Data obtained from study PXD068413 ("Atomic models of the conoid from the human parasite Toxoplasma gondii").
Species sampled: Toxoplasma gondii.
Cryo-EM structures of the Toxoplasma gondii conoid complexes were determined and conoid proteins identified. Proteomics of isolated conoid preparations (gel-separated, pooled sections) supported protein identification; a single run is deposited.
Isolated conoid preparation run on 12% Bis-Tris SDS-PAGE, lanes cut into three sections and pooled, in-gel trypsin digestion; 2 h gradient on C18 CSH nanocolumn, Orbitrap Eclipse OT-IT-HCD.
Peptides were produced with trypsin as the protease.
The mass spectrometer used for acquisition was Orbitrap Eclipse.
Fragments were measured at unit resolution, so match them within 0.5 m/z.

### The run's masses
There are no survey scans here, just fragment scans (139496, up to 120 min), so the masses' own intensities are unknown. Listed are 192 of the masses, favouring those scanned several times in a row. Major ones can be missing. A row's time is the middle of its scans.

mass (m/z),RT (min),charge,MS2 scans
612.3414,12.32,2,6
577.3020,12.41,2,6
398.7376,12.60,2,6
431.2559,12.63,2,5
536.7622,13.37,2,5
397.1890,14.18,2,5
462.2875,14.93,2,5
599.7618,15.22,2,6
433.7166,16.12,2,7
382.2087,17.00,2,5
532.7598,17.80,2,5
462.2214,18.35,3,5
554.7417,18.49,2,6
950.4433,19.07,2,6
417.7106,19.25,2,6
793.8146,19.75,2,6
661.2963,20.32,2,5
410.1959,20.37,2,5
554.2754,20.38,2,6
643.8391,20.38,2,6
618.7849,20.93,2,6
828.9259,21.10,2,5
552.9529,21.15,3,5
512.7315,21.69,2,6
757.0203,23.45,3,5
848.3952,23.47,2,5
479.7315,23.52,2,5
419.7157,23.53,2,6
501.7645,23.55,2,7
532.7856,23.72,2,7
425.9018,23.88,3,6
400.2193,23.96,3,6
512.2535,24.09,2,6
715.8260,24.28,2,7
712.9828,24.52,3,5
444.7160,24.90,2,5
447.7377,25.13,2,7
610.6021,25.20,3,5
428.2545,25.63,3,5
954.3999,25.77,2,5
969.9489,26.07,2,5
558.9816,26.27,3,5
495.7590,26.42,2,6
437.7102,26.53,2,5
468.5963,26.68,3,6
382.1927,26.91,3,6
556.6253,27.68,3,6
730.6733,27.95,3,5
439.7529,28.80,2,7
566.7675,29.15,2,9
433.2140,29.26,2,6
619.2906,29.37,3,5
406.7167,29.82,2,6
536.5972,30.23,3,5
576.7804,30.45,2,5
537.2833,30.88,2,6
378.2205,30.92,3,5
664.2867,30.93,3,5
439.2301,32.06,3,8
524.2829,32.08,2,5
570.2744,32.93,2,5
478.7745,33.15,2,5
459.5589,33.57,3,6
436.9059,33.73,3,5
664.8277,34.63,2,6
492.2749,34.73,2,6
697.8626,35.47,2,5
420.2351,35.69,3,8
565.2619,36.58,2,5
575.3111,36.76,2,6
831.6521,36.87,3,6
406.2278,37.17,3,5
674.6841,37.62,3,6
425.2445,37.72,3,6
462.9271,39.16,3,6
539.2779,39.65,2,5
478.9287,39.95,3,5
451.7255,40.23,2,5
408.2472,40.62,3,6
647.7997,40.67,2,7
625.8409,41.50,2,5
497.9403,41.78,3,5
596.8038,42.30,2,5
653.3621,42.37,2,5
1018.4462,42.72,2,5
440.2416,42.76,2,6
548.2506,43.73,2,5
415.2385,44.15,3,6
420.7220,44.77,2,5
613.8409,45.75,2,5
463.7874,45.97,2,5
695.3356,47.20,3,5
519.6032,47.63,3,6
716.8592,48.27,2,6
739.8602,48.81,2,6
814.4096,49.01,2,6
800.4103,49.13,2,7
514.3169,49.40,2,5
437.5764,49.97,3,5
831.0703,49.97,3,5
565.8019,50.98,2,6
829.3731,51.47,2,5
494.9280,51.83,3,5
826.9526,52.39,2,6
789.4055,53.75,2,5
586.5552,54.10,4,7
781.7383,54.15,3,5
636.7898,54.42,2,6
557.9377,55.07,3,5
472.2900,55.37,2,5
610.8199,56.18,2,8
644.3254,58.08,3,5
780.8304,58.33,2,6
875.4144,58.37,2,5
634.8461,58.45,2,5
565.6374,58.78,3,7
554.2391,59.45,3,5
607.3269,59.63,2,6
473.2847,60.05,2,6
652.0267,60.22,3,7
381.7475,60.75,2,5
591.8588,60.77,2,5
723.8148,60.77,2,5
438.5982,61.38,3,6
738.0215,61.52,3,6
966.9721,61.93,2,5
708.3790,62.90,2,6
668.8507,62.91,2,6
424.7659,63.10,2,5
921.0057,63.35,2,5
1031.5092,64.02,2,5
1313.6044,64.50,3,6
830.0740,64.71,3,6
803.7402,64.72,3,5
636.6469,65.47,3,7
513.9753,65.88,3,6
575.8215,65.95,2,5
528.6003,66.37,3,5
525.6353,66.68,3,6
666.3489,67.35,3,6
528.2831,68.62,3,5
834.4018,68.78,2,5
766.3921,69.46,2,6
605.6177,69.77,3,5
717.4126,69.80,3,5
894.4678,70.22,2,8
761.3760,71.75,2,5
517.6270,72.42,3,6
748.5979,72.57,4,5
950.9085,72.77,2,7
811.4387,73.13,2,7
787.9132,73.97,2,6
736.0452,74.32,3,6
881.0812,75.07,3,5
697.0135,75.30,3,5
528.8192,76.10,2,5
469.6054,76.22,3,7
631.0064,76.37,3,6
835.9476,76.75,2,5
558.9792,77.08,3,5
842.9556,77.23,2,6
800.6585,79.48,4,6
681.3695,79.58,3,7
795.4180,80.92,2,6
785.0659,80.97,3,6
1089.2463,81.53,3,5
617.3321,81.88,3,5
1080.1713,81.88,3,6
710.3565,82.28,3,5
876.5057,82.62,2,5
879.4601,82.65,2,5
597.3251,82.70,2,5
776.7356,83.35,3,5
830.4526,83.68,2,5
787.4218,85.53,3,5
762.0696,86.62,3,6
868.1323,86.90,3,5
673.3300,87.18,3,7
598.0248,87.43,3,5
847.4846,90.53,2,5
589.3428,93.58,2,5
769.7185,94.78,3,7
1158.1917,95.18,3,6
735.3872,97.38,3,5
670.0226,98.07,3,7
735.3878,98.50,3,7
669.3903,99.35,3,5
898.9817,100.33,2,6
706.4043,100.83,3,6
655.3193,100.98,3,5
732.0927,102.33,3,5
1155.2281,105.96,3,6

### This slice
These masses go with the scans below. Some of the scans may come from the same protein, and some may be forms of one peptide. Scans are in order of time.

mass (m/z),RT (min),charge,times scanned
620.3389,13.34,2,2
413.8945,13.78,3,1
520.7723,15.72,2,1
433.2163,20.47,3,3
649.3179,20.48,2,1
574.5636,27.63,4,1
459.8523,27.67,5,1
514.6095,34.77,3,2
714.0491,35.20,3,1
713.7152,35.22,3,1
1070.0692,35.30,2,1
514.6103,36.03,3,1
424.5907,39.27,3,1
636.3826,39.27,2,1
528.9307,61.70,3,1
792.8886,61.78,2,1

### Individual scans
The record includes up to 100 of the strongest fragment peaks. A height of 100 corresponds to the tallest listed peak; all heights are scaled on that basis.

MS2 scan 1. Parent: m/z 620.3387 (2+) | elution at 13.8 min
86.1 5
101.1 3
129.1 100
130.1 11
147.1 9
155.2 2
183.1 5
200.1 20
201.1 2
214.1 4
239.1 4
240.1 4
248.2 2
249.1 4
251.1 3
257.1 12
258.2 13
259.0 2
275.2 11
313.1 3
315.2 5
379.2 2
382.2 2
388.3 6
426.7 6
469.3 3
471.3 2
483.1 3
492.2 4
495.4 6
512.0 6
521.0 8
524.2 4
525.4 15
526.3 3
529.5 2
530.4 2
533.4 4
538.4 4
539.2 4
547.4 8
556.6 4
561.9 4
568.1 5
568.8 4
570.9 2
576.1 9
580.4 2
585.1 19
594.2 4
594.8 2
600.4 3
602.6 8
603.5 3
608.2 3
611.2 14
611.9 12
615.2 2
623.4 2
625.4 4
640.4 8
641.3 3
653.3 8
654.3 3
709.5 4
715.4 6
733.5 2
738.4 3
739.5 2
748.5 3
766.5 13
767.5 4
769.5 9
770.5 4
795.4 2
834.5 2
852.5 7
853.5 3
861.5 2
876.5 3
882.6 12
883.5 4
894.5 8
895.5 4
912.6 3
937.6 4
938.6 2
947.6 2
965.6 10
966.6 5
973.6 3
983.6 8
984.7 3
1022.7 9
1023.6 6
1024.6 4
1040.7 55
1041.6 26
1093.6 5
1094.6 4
Ranked matches:
1. AKGTLEDHIQK (almost certain, 99%)
Source protein: Uncharacterized protein (TGME49_293540, A0A125YQW3)
What each peak is: y1-H2O = 129.1; y9 = 1040.7; y9 iso1 = 1041.6; b2 = 200.1; y10²⁺ = 585.1; y4 = 525.4; p-H2O²⁺ = 611.2; y2-NH3 = 258.2; y7 = 882.6; b3 = 257.1; y2 = 275.2; b9 = 965.6; y10-H2O²⁺ = 576.1; y1 = 147.1; y6 = 769.5; y9-H2O = 1022.7; y9²⁺ = 521.0; b10²⁺ = 547.4; y8 = 983.6; y5 = 640.4; b8 = 852.5; y3 = 388.3; b7 = 715.4; imm. L/I = 86.1; b2-NH3 = 183.1; b10 = 1093.6; y7 iso1 = 883.5; b3-H2O = 239.1; y6 iso1 = 770.5; b10 iso1 = 1094.6; y4 iso1 = 526.3; b6 = 600.4; y8 iso1 = 984.7; b8 iso1 = 853.5; y5 iso1 = 641.3; y5-NH3 = 623.4; b8-H2O = 834.5; b9-H2O = 947.6; b5 = 471.3

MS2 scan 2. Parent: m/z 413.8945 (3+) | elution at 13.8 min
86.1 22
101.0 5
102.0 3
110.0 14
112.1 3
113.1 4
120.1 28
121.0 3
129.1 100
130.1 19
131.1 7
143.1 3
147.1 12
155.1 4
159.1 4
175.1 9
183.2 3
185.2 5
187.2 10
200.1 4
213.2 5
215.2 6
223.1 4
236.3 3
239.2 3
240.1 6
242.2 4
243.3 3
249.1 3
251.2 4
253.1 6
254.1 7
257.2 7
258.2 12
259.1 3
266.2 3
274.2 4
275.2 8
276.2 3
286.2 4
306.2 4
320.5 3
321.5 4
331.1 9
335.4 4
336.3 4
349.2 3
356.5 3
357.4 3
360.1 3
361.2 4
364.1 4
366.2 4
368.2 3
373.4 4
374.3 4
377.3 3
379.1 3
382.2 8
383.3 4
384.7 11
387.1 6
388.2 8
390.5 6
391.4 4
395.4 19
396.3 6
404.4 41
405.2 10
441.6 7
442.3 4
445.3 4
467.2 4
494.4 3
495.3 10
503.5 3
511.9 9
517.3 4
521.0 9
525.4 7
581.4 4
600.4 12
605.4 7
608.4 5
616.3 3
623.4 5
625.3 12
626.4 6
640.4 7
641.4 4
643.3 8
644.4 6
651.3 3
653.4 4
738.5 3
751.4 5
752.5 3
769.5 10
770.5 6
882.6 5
Same neutral mass as scan 1, at another charge and at about the same time. Shared peaks include scan 1's y1, y2, y3, y4, y5, y6, y7 and y9²⁺.
Ranked matches:
1. AKGTLEDHIQK (almost certain, 99%)
Source protein: Uncharacterized protein (TGME49_293540, A0A125YQW3)
What each peak is: b3²⁺ or y1-H2O = 129.1; imm. L/I = 86.1; imm. H = 110.0; y2-NH3 = 258.2; y1 = 147.1; b6 = 600.4; y6 = 769.5; y9²⁺ = 521.0; y9-H2O²⁺ = 511.9; y2 = 275.2; y3 = 388.2; y4 = 525.4; y5 = 640.4; y6 iso1 = 770.5; y7 = 882.6; b2 = 200.1; y5 iso1 = 641.4

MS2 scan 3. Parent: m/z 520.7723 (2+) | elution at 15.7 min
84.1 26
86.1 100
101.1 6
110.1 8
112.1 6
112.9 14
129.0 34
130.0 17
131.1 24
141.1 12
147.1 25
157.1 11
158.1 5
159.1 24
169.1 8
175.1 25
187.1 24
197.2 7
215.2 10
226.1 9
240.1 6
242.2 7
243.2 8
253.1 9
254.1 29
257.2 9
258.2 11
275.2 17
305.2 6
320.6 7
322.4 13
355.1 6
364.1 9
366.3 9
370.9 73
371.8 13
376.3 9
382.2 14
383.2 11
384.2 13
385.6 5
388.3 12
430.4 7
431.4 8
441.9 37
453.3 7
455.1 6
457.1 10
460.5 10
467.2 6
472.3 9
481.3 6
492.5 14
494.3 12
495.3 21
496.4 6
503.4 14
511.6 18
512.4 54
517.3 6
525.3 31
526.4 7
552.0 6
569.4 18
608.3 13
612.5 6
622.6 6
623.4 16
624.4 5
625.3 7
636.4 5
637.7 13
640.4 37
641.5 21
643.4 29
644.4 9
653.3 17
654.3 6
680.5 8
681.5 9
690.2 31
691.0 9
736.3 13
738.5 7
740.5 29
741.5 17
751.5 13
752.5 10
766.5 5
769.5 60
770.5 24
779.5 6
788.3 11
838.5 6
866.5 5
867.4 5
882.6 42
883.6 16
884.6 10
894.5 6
Compared with scan 2, the neutral mass is about 199.13 Da lighter. Shared peaks include scan 2's y1, y2, y3, y4, y5, y6 and y7.
Ranked matches:
1. GTLEDHIQK (almost certain, 99%)
Source protein: Uncharacterized protein (TGME49_293540, A0A125YQW3)
What each peak is: imm. L/I = 86.1; y6 = 769.5; y7 = 882.6; y7²⁺ = 441.9; y5 = 640.4; y4 = 525.3; b3-H2O = 254.1; y1 = 147.1; y6 iso1 = 770.5; b2 = 159.1; a2 = 131.1; b6 = 653.3; y2 = 275.2; y7 iso1 = 883.6; y5-NH3 = 623.4; y8²⁺ = 492.5; b2-H2O = 141.1; y3 = 388.3; y2-NH3 = 258.2; y2-H2O = 257.2; imm. H = 110.1; y4 iso1 = 526.4; a6 = 625.3; a7 = 738.5; b8 = 894.5; b6 iso1 = 654.3; y5-NH3 iso1 = 624.4; a8 = 866.5; b7 = 766.5

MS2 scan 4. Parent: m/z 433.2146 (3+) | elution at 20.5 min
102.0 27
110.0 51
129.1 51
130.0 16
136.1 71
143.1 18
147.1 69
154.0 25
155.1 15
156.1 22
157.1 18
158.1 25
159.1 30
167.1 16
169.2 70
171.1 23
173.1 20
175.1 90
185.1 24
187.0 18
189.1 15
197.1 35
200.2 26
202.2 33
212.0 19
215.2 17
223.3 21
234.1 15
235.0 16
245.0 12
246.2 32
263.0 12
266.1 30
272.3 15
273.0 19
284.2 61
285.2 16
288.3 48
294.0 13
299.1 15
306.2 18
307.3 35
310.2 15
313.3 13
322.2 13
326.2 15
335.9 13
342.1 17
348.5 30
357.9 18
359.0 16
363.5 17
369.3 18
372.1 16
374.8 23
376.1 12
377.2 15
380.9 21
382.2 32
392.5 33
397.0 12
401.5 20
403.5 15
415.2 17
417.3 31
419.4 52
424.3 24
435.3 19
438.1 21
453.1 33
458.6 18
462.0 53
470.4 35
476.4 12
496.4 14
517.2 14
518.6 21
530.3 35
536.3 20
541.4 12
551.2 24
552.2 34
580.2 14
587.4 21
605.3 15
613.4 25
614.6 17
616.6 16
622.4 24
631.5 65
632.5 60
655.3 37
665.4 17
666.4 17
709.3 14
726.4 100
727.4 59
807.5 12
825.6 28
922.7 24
Ranked matches:
1. SSSNPVANAWHK (almost certain, 99%)
Source protein: Uncharacterized protein (TGME49_293540, A0A125YQW3)
What each peak is: y6 = 726.4; b2 = 175.1; y1 = 147.1; y2 = 284.2; y6 iso1 = 727.4; y8²⁺ = 462.0; y1-H2O = 129.1; imm. H = 110.0; y5 = 655.3; y3 = 470.4; imm. W = 159.1; y7 = 825.6; a3 = 234.1; b7²⁺ = 322.2; y4 = 541.4

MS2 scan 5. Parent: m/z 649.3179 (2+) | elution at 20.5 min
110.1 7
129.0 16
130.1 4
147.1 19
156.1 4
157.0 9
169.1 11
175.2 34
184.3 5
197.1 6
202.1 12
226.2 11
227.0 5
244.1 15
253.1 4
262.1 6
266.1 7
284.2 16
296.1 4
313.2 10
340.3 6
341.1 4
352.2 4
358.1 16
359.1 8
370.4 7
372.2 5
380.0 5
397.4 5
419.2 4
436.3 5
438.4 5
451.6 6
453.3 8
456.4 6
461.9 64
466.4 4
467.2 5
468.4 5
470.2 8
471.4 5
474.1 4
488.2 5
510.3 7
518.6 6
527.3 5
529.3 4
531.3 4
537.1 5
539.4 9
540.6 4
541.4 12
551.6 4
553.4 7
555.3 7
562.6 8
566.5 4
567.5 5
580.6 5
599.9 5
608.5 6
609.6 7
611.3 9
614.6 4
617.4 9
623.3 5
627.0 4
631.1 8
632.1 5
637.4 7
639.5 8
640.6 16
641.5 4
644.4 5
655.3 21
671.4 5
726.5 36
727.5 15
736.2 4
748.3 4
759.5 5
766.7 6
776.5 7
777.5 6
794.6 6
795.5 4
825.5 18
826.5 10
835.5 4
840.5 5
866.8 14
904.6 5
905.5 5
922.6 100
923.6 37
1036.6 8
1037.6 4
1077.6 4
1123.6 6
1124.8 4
Same neutral mass as scan 4, in a different charge state and at about the same time. The peaks in common include that scan's b2, y2, y3, y4, y5, y6, y7 and y8²⁺.
Ranked matches:
1. SSSNPVANAWHK (almost certain, 99%)
Source protein: Uncharacterized protein (TGME49_293540, A0A125YQW3)
What each peak is: y8 = 922.6; y8²⁺ = 461.9; y8 iso1 = 923.6; y6 = 726.5; b2 = 175.2; y5 = 655.3; y1 or a2 = 147.1; y7 = 825.5; b4-H2O = 358.1; y2 = 284.2; p-H2O²⁺ = 640.6; b3-H2O = 244.1; y6 iso1 = 727.5; y4 = 541.4; y7 iso1 = 826.5; b2-H2O = 157.0; y9 = 1036.6; y3 = 470.2; y3-NH3 = 453.3; b6-NH3 = 555.3; imm. H = 110.1; y5-H2O = 637.4; b3 = 262.1; y8-NH3 = 905.5; y8-H2O = 904.6; y9 iso1 = 1037.6

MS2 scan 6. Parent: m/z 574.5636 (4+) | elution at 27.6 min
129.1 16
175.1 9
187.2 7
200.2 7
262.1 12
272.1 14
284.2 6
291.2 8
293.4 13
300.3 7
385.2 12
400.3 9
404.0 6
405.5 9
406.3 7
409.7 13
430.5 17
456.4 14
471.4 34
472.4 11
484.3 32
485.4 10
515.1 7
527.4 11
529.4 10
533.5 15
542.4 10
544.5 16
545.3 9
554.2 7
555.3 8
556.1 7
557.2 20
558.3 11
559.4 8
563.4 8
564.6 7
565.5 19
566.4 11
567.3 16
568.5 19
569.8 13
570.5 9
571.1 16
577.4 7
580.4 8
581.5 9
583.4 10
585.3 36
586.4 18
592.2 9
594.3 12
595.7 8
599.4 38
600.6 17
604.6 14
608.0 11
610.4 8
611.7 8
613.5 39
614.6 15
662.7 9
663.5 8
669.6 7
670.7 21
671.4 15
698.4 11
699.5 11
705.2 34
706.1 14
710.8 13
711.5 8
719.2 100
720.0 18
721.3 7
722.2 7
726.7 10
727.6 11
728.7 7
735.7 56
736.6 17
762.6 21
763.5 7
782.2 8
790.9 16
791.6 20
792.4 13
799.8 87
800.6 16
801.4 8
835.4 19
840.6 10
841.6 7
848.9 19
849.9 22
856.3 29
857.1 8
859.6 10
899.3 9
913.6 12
Ranked matches:
1. RGGGGVTLQEDRPLPYQAKPR (almost certain, 99%)
Source protein: Uncharacterized protein (TGME49_293540, A0A125YQW3)
What each peak is: b14²⁺ = 719.2; y13²⁺ = 799.8; y12²⁺ = 735.7; y10²⁺ = 613.5; y5 = 599.4; b7 = 585.3; y4 = 471.4; b6 = 484.3; y14²⁺ = 856.3; y6 = 762.6; b7 iso1 = 586.4; y5 iso1 = 600.6; a6 = 456.4; b7²⁺ = 293.4; b5 = 385.2; b8 = 698.4; y4 iso1 = 472.4; y7 = 859.6; b6 iso1 = 485.4; y1 = 175.1; y3 = 400.3; y6 iso1 = 763.5

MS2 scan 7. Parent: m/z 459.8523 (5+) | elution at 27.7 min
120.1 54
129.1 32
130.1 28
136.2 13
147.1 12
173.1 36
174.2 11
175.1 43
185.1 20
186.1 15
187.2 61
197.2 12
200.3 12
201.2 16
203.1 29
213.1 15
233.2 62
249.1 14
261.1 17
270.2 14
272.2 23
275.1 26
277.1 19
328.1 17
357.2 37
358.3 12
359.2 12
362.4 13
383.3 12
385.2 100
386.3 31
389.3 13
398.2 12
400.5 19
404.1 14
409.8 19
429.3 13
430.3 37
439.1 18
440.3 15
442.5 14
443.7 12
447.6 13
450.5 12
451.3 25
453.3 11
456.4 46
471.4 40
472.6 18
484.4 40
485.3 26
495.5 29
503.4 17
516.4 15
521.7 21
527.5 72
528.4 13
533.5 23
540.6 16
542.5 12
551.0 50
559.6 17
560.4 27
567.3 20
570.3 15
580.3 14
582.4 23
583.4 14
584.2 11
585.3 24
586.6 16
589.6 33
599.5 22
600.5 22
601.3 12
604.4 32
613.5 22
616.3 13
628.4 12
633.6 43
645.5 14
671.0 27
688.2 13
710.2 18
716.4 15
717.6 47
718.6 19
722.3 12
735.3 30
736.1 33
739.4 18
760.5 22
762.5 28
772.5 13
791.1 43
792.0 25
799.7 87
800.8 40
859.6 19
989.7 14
Same neutral mass as scan 6, at another charge and at about the same time. Shared peaks include scan 6's y1, y4, y5, y6, y7, y10²⁺, y12²⁺ and y13²⁺.
Ranked matches:
1. RGGGGVTLQEDRPLPYQAKPR (almost certain, 99%)
Source protein: Uncharacterized protein (TGME49_293540, A0A125YQW3)
What each peak is: b5 = 385.2; y13²⁺ = 799.7; p-H2O⁵⁺ = 456.4; y1 = 175.1; y4 = 471.4; b6 = 484.4; y7²⁺ = 430.3; a1 = 129.1; b5 iso1 = 386.3; y12²⁺ = 735.3; y6 = 762.5; y11²⁺ = 671.0; b7 = 585.3; y2 = 272.2; y10²⁺ = 613.5; y5 = 599.5; b7-H2O = 567.3; y7 = 859.6; imm. Y = 136.2; b2-NH3 = 197.2

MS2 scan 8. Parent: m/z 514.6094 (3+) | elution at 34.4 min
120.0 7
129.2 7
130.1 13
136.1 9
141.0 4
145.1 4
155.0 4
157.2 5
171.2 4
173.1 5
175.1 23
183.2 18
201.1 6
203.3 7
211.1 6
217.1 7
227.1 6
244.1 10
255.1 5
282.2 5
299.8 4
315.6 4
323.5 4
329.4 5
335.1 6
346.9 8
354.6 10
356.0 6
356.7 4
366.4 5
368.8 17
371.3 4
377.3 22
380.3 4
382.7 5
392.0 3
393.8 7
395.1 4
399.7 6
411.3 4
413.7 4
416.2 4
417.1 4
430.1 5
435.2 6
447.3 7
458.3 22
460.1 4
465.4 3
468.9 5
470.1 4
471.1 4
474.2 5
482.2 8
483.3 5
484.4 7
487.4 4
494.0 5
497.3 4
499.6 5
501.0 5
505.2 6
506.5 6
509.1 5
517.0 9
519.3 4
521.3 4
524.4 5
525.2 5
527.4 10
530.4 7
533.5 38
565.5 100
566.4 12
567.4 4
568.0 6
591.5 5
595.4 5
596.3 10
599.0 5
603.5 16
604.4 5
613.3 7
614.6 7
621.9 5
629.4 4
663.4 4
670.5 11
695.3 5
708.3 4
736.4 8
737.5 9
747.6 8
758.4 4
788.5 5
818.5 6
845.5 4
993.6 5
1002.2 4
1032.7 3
Ranked matches:
1. TTPLPPM(ox)GKPFPSR (highly likely, 95%)
Source protein: Uncharacterized protein (TGME49_293540, A0A125YQW3)
What each peak is: y10²⁺ = 565.5; y1 = 175.1; b7-H2O²⁺ = 368.8; y5 = 603.5; y12²⁺ = 670.5; y9²⁺ = 517.0; b7-H2O = 736.4; b2 = 203.3; y4 = 506.5; y5 iso1 = 604.4; y7 = 788.5; y9 = 1032.7

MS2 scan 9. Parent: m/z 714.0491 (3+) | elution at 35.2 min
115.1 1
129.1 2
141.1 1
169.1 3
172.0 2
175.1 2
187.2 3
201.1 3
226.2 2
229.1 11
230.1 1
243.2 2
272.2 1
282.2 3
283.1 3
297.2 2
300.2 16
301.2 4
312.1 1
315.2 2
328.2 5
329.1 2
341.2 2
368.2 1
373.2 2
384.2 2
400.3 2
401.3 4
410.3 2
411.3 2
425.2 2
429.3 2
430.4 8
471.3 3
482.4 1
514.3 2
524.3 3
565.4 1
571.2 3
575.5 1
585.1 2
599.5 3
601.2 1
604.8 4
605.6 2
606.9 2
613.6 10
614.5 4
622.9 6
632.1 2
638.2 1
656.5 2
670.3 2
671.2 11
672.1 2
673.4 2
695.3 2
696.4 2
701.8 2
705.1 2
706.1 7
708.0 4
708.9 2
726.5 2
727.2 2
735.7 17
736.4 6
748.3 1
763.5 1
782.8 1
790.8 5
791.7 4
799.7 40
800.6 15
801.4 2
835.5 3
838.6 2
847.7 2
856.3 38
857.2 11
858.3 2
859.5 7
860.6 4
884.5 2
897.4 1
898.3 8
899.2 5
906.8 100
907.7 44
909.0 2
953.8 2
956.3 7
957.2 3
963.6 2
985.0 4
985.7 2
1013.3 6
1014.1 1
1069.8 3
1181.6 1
Ranked matches:
1. GGGGVTLQEDRPLPYQAKPR with an M+1 precursor (highly likely, 85%)
2. GGGGVTLQ(deam)EDRPLPYQAKPR (less likely, 10%)
Source protein: Uncharacterized protein (TGME49_293540, A0A125YQW3)
What each peak is (first sequence): y15²⁺ = 906.8; y13²⁺ = 799.7; y14²⁺ = 856.3; y12²⁺ = 735.7; a5 or y5²⁺ = 300.2; y11²⁺ = 671.2; b4 = 229.1; y10²⁺ = 613.6; y16²⁺ = 956.3; y7 = 859.5; y18²⁺ = 1013.3; b5 = 328.2; y7 iso1 = 860.6; y9 = 1069.8; y5 = 599.5; b7-H2O = 524.3; y4 = 471.3; b8 = 670.3; b6 = 429.3

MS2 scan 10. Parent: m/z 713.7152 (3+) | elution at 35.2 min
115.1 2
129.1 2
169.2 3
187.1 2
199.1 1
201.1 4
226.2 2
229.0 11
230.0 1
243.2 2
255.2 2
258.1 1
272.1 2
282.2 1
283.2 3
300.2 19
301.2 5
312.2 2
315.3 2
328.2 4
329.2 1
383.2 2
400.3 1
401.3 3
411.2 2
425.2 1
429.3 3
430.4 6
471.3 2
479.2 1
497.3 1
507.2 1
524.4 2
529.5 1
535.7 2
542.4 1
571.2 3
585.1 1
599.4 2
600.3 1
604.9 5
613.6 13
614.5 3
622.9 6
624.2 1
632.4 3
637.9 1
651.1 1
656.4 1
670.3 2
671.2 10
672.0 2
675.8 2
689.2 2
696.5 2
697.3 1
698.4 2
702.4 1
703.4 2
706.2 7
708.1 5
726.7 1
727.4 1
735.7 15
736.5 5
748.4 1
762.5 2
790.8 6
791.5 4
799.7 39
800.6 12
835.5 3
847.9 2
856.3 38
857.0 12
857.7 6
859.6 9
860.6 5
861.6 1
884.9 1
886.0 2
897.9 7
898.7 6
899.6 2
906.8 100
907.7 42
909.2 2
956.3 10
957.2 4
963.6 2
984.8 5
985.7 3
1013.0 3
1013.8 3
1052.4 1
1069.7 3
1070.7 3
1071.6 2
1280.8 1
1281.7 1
Against scan 7, this peptide measures about 156.10 Da lighter. Shared peaks include that scan's y4, y7, y7²⁺, y10²⁺, y11²⁺, y12²⁺ and y13²⁺. Moved by the same mass: scan 7's b5 to 229.0 (b4 here), b6 to 328.2 (b5 here), b7 to 429.3 (b6 here).
Ranked matches:
1. GGGGVTLQEDRPLPYQAKPR (almost certain, 99%)
Source protein: Uncharacterized protein (TGME49_293540, A0A125YQW3)
What each peak is: y15²⁺ = 906.8; y13²⁺ = 799.7; y14²⁺ = 856.3; y5²⁺ or a5 = 300.2; y12²⁺ = 735.7; y10²⁺ = 613.6; b4 = 229.0; y16²⁺ = 956.3; y11²⁺ = 671.2; y7 = 859.6; y7²⁺ = 430.4; y17²⁺ = 984.8; y7 iso1 = 860.6; b5 = 328.2; b11 = 1070.7; b6 = 429.3; a6 = 401.3; y9 = 1069.7; y4 = 471.3; b6-H2O = 411.2; b7-H2O = 524.4; b11 iso1 = 1071.6

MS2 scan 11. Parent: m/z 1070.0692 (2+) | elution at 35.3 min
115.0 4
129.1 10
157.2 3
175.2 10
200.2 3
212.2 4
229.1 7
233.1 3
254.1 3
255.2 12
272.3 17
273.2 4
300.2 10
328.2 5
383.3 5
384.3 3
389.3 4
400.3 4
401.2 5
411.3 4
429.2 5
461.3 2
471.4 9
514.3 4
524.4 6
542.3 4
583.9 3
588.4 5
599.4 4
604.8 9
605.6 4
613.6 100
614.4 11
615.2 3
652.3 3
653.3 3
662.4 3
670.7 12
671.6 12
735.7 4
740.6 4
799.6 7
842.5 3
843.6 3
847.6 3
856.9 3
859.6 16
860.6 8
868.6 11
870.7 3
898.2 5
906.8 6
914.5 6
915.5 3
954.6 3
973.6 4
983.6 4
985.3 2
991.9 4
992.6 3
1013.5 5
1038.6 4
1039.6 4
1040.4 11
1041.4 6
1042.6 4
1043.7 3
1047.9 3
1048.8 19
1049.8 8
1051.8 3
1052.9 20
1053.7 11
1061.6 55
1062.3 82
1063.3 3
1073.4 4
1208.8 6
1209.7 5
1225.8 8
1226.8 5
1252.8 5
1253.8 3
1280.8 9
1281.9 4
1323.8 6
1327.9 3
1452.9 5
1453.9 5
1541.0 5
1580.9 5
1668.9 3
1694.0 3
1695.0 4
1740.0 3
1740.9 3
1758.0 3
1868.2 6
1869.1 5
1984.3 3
The same neutral mass as scan 10, in a different charge state and at about the same time. The peaks in common include scan 10's b4, b5, b6, y4, y7, y10²⁺, y11²⁺ and y12²⁺.
Ranked matches:
1. GGGGVTLQEDRPLPYQAKPR (almost certain, 99%)
Source protein: Uncharacterized protein (TGME49_293540, A0A125YQW3)
What each peak is: y10²⁺ = 613.6; p-H2O²⁺ = 1061.6; y2 = 272.3; y7 = 859.6; y11²⁺ = 670.7; y2-NH3 = 255.2; y1 = 175.2; a5 = 300.2; y4 = 471.4; b13 = 1280.8; y10 = 1225.8; y7 iso1 = 860.6; b4 = 229.1; b10 = 914.5; b7-H2O = 524.4; y11-NH3 = 1323.8; y10-NH3 = 1208.8; b15 = 1541.0; b5 = 328.2; y10 iso1 = 1226.8; y13-NH3 = 1580.9; a13 = 1252.8; a6 = 401.2; y12-NH3 = 1452.9; y3-NH3 = 383.3; b6 = 429.2; y10-NH3 iso1 = 1209.7; b6-H2O = 411.3; y5 = 599.4; y3 = 400.3; b13 iso1 = 1281.9; y12²⁺ = 735.7; b7 = 542.3; a7 = 514.3; b2 = 115.0; y8-H2O = 954.6; b16 = 1668.9; y1-H2O = 157.2; b17 = 1740.0; y7-NH3 = 842.5; b17 iso1 = 1740.9; b10 iso1 = 915.5; y9-H2O = 1051.8; y14-NH3 = 1694.0

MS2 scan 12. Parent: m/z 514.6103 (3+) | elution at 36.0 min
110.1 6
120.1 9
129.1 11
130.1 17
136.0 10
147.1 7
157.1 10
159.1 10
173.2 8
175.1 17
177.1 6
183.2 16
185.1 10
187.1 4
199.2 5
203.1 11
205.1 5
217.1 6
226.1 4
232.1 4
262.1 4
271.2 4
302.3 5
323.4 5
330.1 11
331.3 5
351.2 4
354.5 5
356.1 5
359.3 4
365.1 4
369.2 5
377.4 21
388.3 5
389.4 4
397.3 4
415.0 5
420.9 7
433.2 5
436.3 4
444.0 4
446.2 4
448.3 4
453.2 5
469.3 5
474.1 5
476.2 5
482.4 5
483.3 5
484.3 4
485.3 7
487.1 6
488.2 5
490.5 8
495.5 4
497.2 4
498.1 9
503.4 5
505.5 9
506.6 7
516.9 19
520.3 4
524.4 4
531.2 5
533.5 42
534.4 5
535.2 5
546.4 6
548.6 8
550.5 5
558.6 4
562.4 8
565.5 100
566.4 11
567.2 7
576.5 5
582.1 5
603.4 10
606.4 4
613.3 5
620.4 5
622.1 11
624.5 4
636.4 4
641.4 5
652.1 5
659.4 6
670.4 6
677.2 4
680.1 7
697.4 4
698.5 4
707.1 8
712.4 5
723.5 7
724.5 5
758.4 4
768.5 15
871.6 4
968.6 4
Same precursor as scan 8, but 2 min later. Shared peaks include scan 8's b2, y1, y5, y9²⁺ and y10²⁺.
Ranked matches:
1. TTPLPPM(ox)GKPFPSR (almost certain, 99%)
Source protein: Uncharacterized protein (TGME49_293540, A0A125YQW3)
What each peak is: y10²⁺ = 565.5; y9²⁺ = 516.9; y1 = 175.1; b2 = 203.1; y11²⁺ = 622.1; y5 = 603.4; y1-H2O = 157.1; b2-H2O = 185.1; imm. F = 120.1; y3 = 359.3; y2 = 262.1

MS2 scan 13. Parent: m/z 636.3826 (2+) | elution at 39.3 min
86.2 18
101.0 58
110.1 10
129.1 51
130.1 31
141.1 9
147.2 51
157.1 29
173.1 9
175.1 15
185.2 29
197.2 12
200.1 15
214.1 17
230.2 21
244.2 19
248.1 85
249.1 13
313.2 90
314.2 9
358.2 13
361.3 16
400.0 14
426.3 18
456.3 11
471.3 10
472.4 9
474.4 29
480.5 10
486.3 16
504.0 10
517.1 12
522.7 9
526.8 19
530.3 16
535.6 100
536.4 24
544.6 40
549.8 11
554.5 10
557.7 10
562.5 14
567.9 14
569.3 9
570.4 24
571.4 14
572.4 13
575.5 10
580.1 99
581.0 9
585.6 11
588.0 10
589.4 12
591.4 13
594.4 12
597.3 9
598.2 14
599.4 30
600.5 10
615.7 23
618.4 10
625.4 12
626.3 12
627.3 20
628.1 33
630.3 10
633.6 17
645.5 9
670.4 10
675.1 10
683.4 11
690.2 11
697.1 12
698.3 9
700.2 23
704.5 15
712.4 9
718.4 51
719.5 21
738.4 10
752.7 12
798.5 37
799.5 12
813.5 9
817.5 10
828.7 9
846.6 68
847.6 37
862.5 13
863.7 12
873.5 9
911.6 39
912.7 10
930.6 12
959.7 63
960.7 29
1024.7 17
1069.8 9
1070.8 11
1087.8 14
Ranked matches:
1. LAQIKEDILTK (almost certain, 99%)
Source protein: Uncharacterized protein (TGME49_293540, A0A125YQW3)
What each peak is: y10²⁺ = 580.1; b3 = 313.2; y2 = 248.1; y7 = 846.6; y8 = 959.7; y6 = 718.4; y1-H2O = 129.1; y1 = 147.2; y9²⁺ = 544.6; b8 = 911.6; b7 = 798.5; y7 iso1 = 847.6; a2 = 157.1; b2 = 185.2; y4 = 474.4; y8 iso1 = 960.7; y2-H2O = 230.2; y6 iso1 = 719.5; b4 = 426.3; b9 = 1024.7; y3 = 361.3; y9 = 1087.8; y5 = 589.4; b7 iso1 = 799.5; y4-H2O or b8²⁺ = 456.3; b6 = 683.4; b8 iso1 = 912.7; b5 = 554.5; y8²⁺ = 480.5

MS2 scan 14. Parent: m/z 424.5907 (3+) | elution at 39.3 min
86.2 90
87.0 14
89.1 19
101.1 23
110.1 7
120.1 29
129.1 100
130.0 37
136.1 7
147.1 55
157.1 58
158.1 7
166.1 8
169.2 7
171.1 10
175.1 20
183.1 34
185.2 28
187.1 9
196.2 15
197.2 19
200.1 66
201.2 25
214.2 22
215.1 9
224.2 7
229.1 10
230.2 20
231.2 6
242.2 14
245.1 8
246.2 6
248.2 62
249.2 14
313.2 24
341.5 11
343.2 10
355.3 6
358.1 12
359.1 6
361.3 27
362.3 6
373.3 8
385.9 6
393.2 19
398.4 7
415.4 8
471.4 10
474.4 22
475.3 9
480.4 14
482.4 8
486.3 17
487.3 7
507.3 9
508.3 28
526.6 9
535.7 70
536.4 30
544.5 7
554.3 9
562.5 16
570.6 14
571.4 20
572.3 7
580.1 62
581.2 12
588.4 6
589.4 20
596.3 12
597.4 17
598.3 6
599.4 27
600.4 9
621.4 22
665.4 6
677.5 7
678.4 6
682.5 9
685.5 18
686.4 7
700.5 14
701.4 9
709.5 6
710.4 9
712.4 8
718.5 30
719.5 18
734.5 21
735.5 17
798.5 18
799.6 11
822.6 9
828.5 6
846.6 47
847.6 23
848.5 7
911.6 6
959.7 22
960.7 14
Same neutral mass as scan 13, in a different charge state and at about the same time. Shared peaks include that scan's y3, y4, y5, y6, y7, y8²⁺, y9²⁺ and y10²⁺.
Ranked matches:
1. LAQIKEDILTK (almost certain, 99%)
Source protein: Uncharacterized protein (TGME49_293540, A0A125YQW3)
What each peak is: y1-H2O = 129.1; imm. L/I = 86.2; y10²⁺ = 580.1; y2 = 248.2; a2 = 157.1; y1 = 147.1; y7 = 846.6; y6 = 718.5; b5-H2O = 536.4; b2 = 185.2; y3 = 361.3; b3 = 313.2; y7 iso1 = 847.6; y4 = 474.4; y2-H2O = 230.2; y5 = 589.4; y6 iso1 = 719.5; b7 = 798.5; y8²⁺ = 480.4; b7 iso1 = 799.6; y3-H2O = 343.2; y4 iso1 = 475.3; y9²⁺ = 544.5; y3 iso1 = 362.3; y7-H2O = 828.5; b8 = 911.6; b6-H2O = 665.4

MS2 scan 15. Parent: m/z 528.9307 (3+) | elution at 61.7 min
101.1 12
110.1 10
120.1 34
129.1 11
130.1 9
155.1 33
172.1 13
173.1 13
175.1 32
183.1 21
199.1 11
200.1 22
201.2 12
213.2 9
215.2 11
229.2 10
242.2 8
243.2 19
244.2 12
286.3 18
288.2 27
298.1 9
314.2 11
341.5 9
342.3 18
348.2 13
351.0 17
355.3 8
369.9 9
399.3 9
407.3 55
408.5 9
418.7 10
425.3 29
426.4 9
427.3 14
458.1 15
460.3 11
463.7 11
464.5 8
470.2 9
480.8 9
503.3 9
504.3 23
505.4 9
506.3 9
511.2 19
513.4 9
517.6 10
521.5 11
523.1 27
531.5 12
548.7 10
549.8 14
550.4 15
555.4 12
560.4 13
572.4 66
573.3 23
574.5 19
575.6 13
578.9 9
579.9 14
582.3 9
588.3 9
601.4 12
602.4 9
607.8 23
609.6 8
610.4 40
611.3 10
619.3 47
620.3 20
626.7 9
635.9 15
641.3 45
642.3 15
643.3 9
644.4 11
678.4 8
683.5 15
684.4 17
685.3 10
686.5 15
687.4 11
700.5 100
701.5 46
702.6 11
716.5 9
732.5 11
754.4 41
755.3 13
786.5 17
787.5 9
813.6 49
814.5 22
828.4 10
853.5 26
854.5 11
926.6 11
Ranked matches:
1. QADGDGDLIQFHLR (almost certain, 99%)
Source protein: Uncharacterized protein (TGME49_293540, A0A125YQW3)
What each peak is: y5 = 700.5; y4 = 572.4; y3-H2O or y6²⁺ = 407.3; y6 = 813.6; y5 iso1 = 701.5; b8-H2O = 754.4; imm. F = 120.1; y1 = 175.1; y3 = 425.3; y2 = 288.2; y4 iso1 = 573.3; b2 = 200.1; y6 iso1 = 814.5; b2-NH3 = 183.1; y11²⁺ = 635.9; b8-H2O iso1 = 755.3; a1 = 101.1; y7 = 926.6; y8²⁺ = 521.5; imm. H = 110.1; b5-NH3 = 470.2; y3 iso1 = 426.4

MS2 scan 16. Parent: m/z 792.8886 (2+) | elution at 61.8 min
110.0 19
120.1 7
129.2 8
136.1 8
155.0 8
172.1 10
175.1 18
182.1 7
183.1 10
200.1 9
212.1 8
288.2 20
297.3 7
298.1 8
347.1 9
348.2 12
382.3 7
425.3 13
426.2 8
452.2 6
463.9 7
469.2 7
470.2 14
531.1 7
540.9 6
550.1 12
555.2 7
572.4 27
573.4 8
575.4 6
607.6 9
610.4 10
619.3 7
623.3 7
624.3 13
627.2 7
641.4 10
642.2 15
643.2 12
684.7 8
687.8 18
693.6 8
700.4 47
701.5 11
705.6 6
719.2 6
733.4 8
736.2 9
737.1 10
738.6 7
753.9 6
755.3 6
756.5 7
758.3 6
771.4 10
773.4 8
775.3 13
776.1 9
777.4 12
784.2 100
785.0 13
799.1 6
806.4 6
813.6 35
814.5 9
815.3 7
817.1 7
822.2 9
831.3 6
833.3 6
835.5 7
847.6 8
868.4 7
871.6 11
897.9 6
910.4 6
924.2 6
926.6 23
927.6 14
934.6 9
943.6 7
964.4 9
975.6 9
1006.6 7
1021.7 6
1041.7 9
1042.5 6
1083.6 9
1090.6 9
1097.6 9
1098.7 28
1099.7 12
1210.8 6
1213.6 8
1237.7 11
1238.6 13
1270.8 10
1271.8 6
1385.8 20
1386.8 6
Same neutral mass as scan 15, at another charge and at about the same time. Shared peaks include scan 15's b2, y1, y2, y3, y4, y5, y6 and y7.
Ranked matches:
1. QADGDGDLIQFHLR (almost certain, 99%)
Source protein: Uncharacterized protein (TGME49_293540, A0A125YQW3)
What each peak is: p-H2O²⁺ = 784.2; y5 = 700.4; y6 = 813.6; y9 = 1098.7; y4 = 572.4; y7 = 926.6; y12 = 1385.8; y2 = 288.2; imm. H = 110.0; y1 = 175.1; b7-NH3 = 642.2; y7 iso1 = 927.6; b5-NH3 = 470.2; y3 = 425.3; y9²⁺ = 550.1; y9 iso1 = 1099.7; y5 iso1 = 701.5; b2-NH3 = 183.1; a2 = 172.1; y11 = 1270.8; y8 = 1041.7; y10²⁺ = 607.6; b2 = 200.1; y6 iso1 = 814.5; b3-NH3 = 298.1; y12²⁺ = 693.6; y4 iso1 = 573.4; y10 = 1213.6; b9-NH3 = 868.4; b2-H2O = 182.1; imm. F = 120.1; b5-H2O = 469.2; y7²⁺ = 463.9; b8-NH3 = 755.3; y8 iso1 = 1042.5; y11 iso1 = 1271.8; y12 iso1 = 1386.8

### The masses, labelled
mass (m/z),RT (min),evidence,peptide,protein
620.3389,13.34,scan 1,AKGTLEDHIQK,Uncharacterized protein (A0A125YQW3)
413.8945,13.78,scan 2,AKGTLEDHIQK,Uncharacterized protein (A0A125YQW3)
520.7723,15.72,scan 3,GTLEDHIQK,Uncharacterized protein (A0A125YQW3)
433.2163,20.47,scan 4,SSSNPVANAWHK,Uncharacterized protein (A0A125YQW3)
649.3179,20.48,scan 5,SSSNPVANAWHK,Uncharacterized protein (A0A125YQW3)
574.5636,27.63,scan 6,RGGGGVTLQEDRPLPYQAKPR,Uncharacterized protein (A0A125YQW3)
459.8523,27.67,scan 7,RGGGGVTLQEDRPLPYQAKPR,Uncharacterized protein (A0A125YQW3)
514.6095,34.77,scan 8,TTPLPPM(ox)GKPFPSR,Uncharacterized protein (A0A125YQW3)
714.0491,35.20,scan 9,GGGGVTLQEDRPLPYQAKPR with an M+1 precursor,Uncharacterized protein (A0A125YQW3)
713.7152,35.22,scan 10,GGGGVTLQEDRPLPYQAKPR,Uncharacterized protein (A0A125YQW3)
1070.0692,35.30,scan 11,GGGGVTLQEDRPLPYQAKPR,Uncharacterized protein (A0A125YQW3)
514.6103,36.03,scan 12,TTPLPPM(ox)GKPFPSR,Uncharacterized protein (A0A125YQW3)
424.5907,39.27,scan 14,LAQIKEDILTK,Uncharacterized protein (A0A125YQW3)
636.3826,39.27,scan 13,LAQIKEDILTK,Uncharacterized protein (A0A125YQW3)
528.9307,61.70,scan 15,QADGDGDLIQFHLR,Uncharacterized protein (A0A125YQW3)
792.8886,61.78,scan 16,QADGDGDLIQFHLR,Uncharacterized protein (A0A125YQW3)

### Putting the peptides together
- Scans 1, 2, 3, 4, 5, 6, 7, 8, 9, 10, 11, 12, 13, 14, 15 and 16: 8 peptides of Uncharacterized protein (TGME49_293540, A0A125YQW3). These scans cover residues 329-340, 368-381, 383-414, 423-433 and 444-457 of its 713 residues.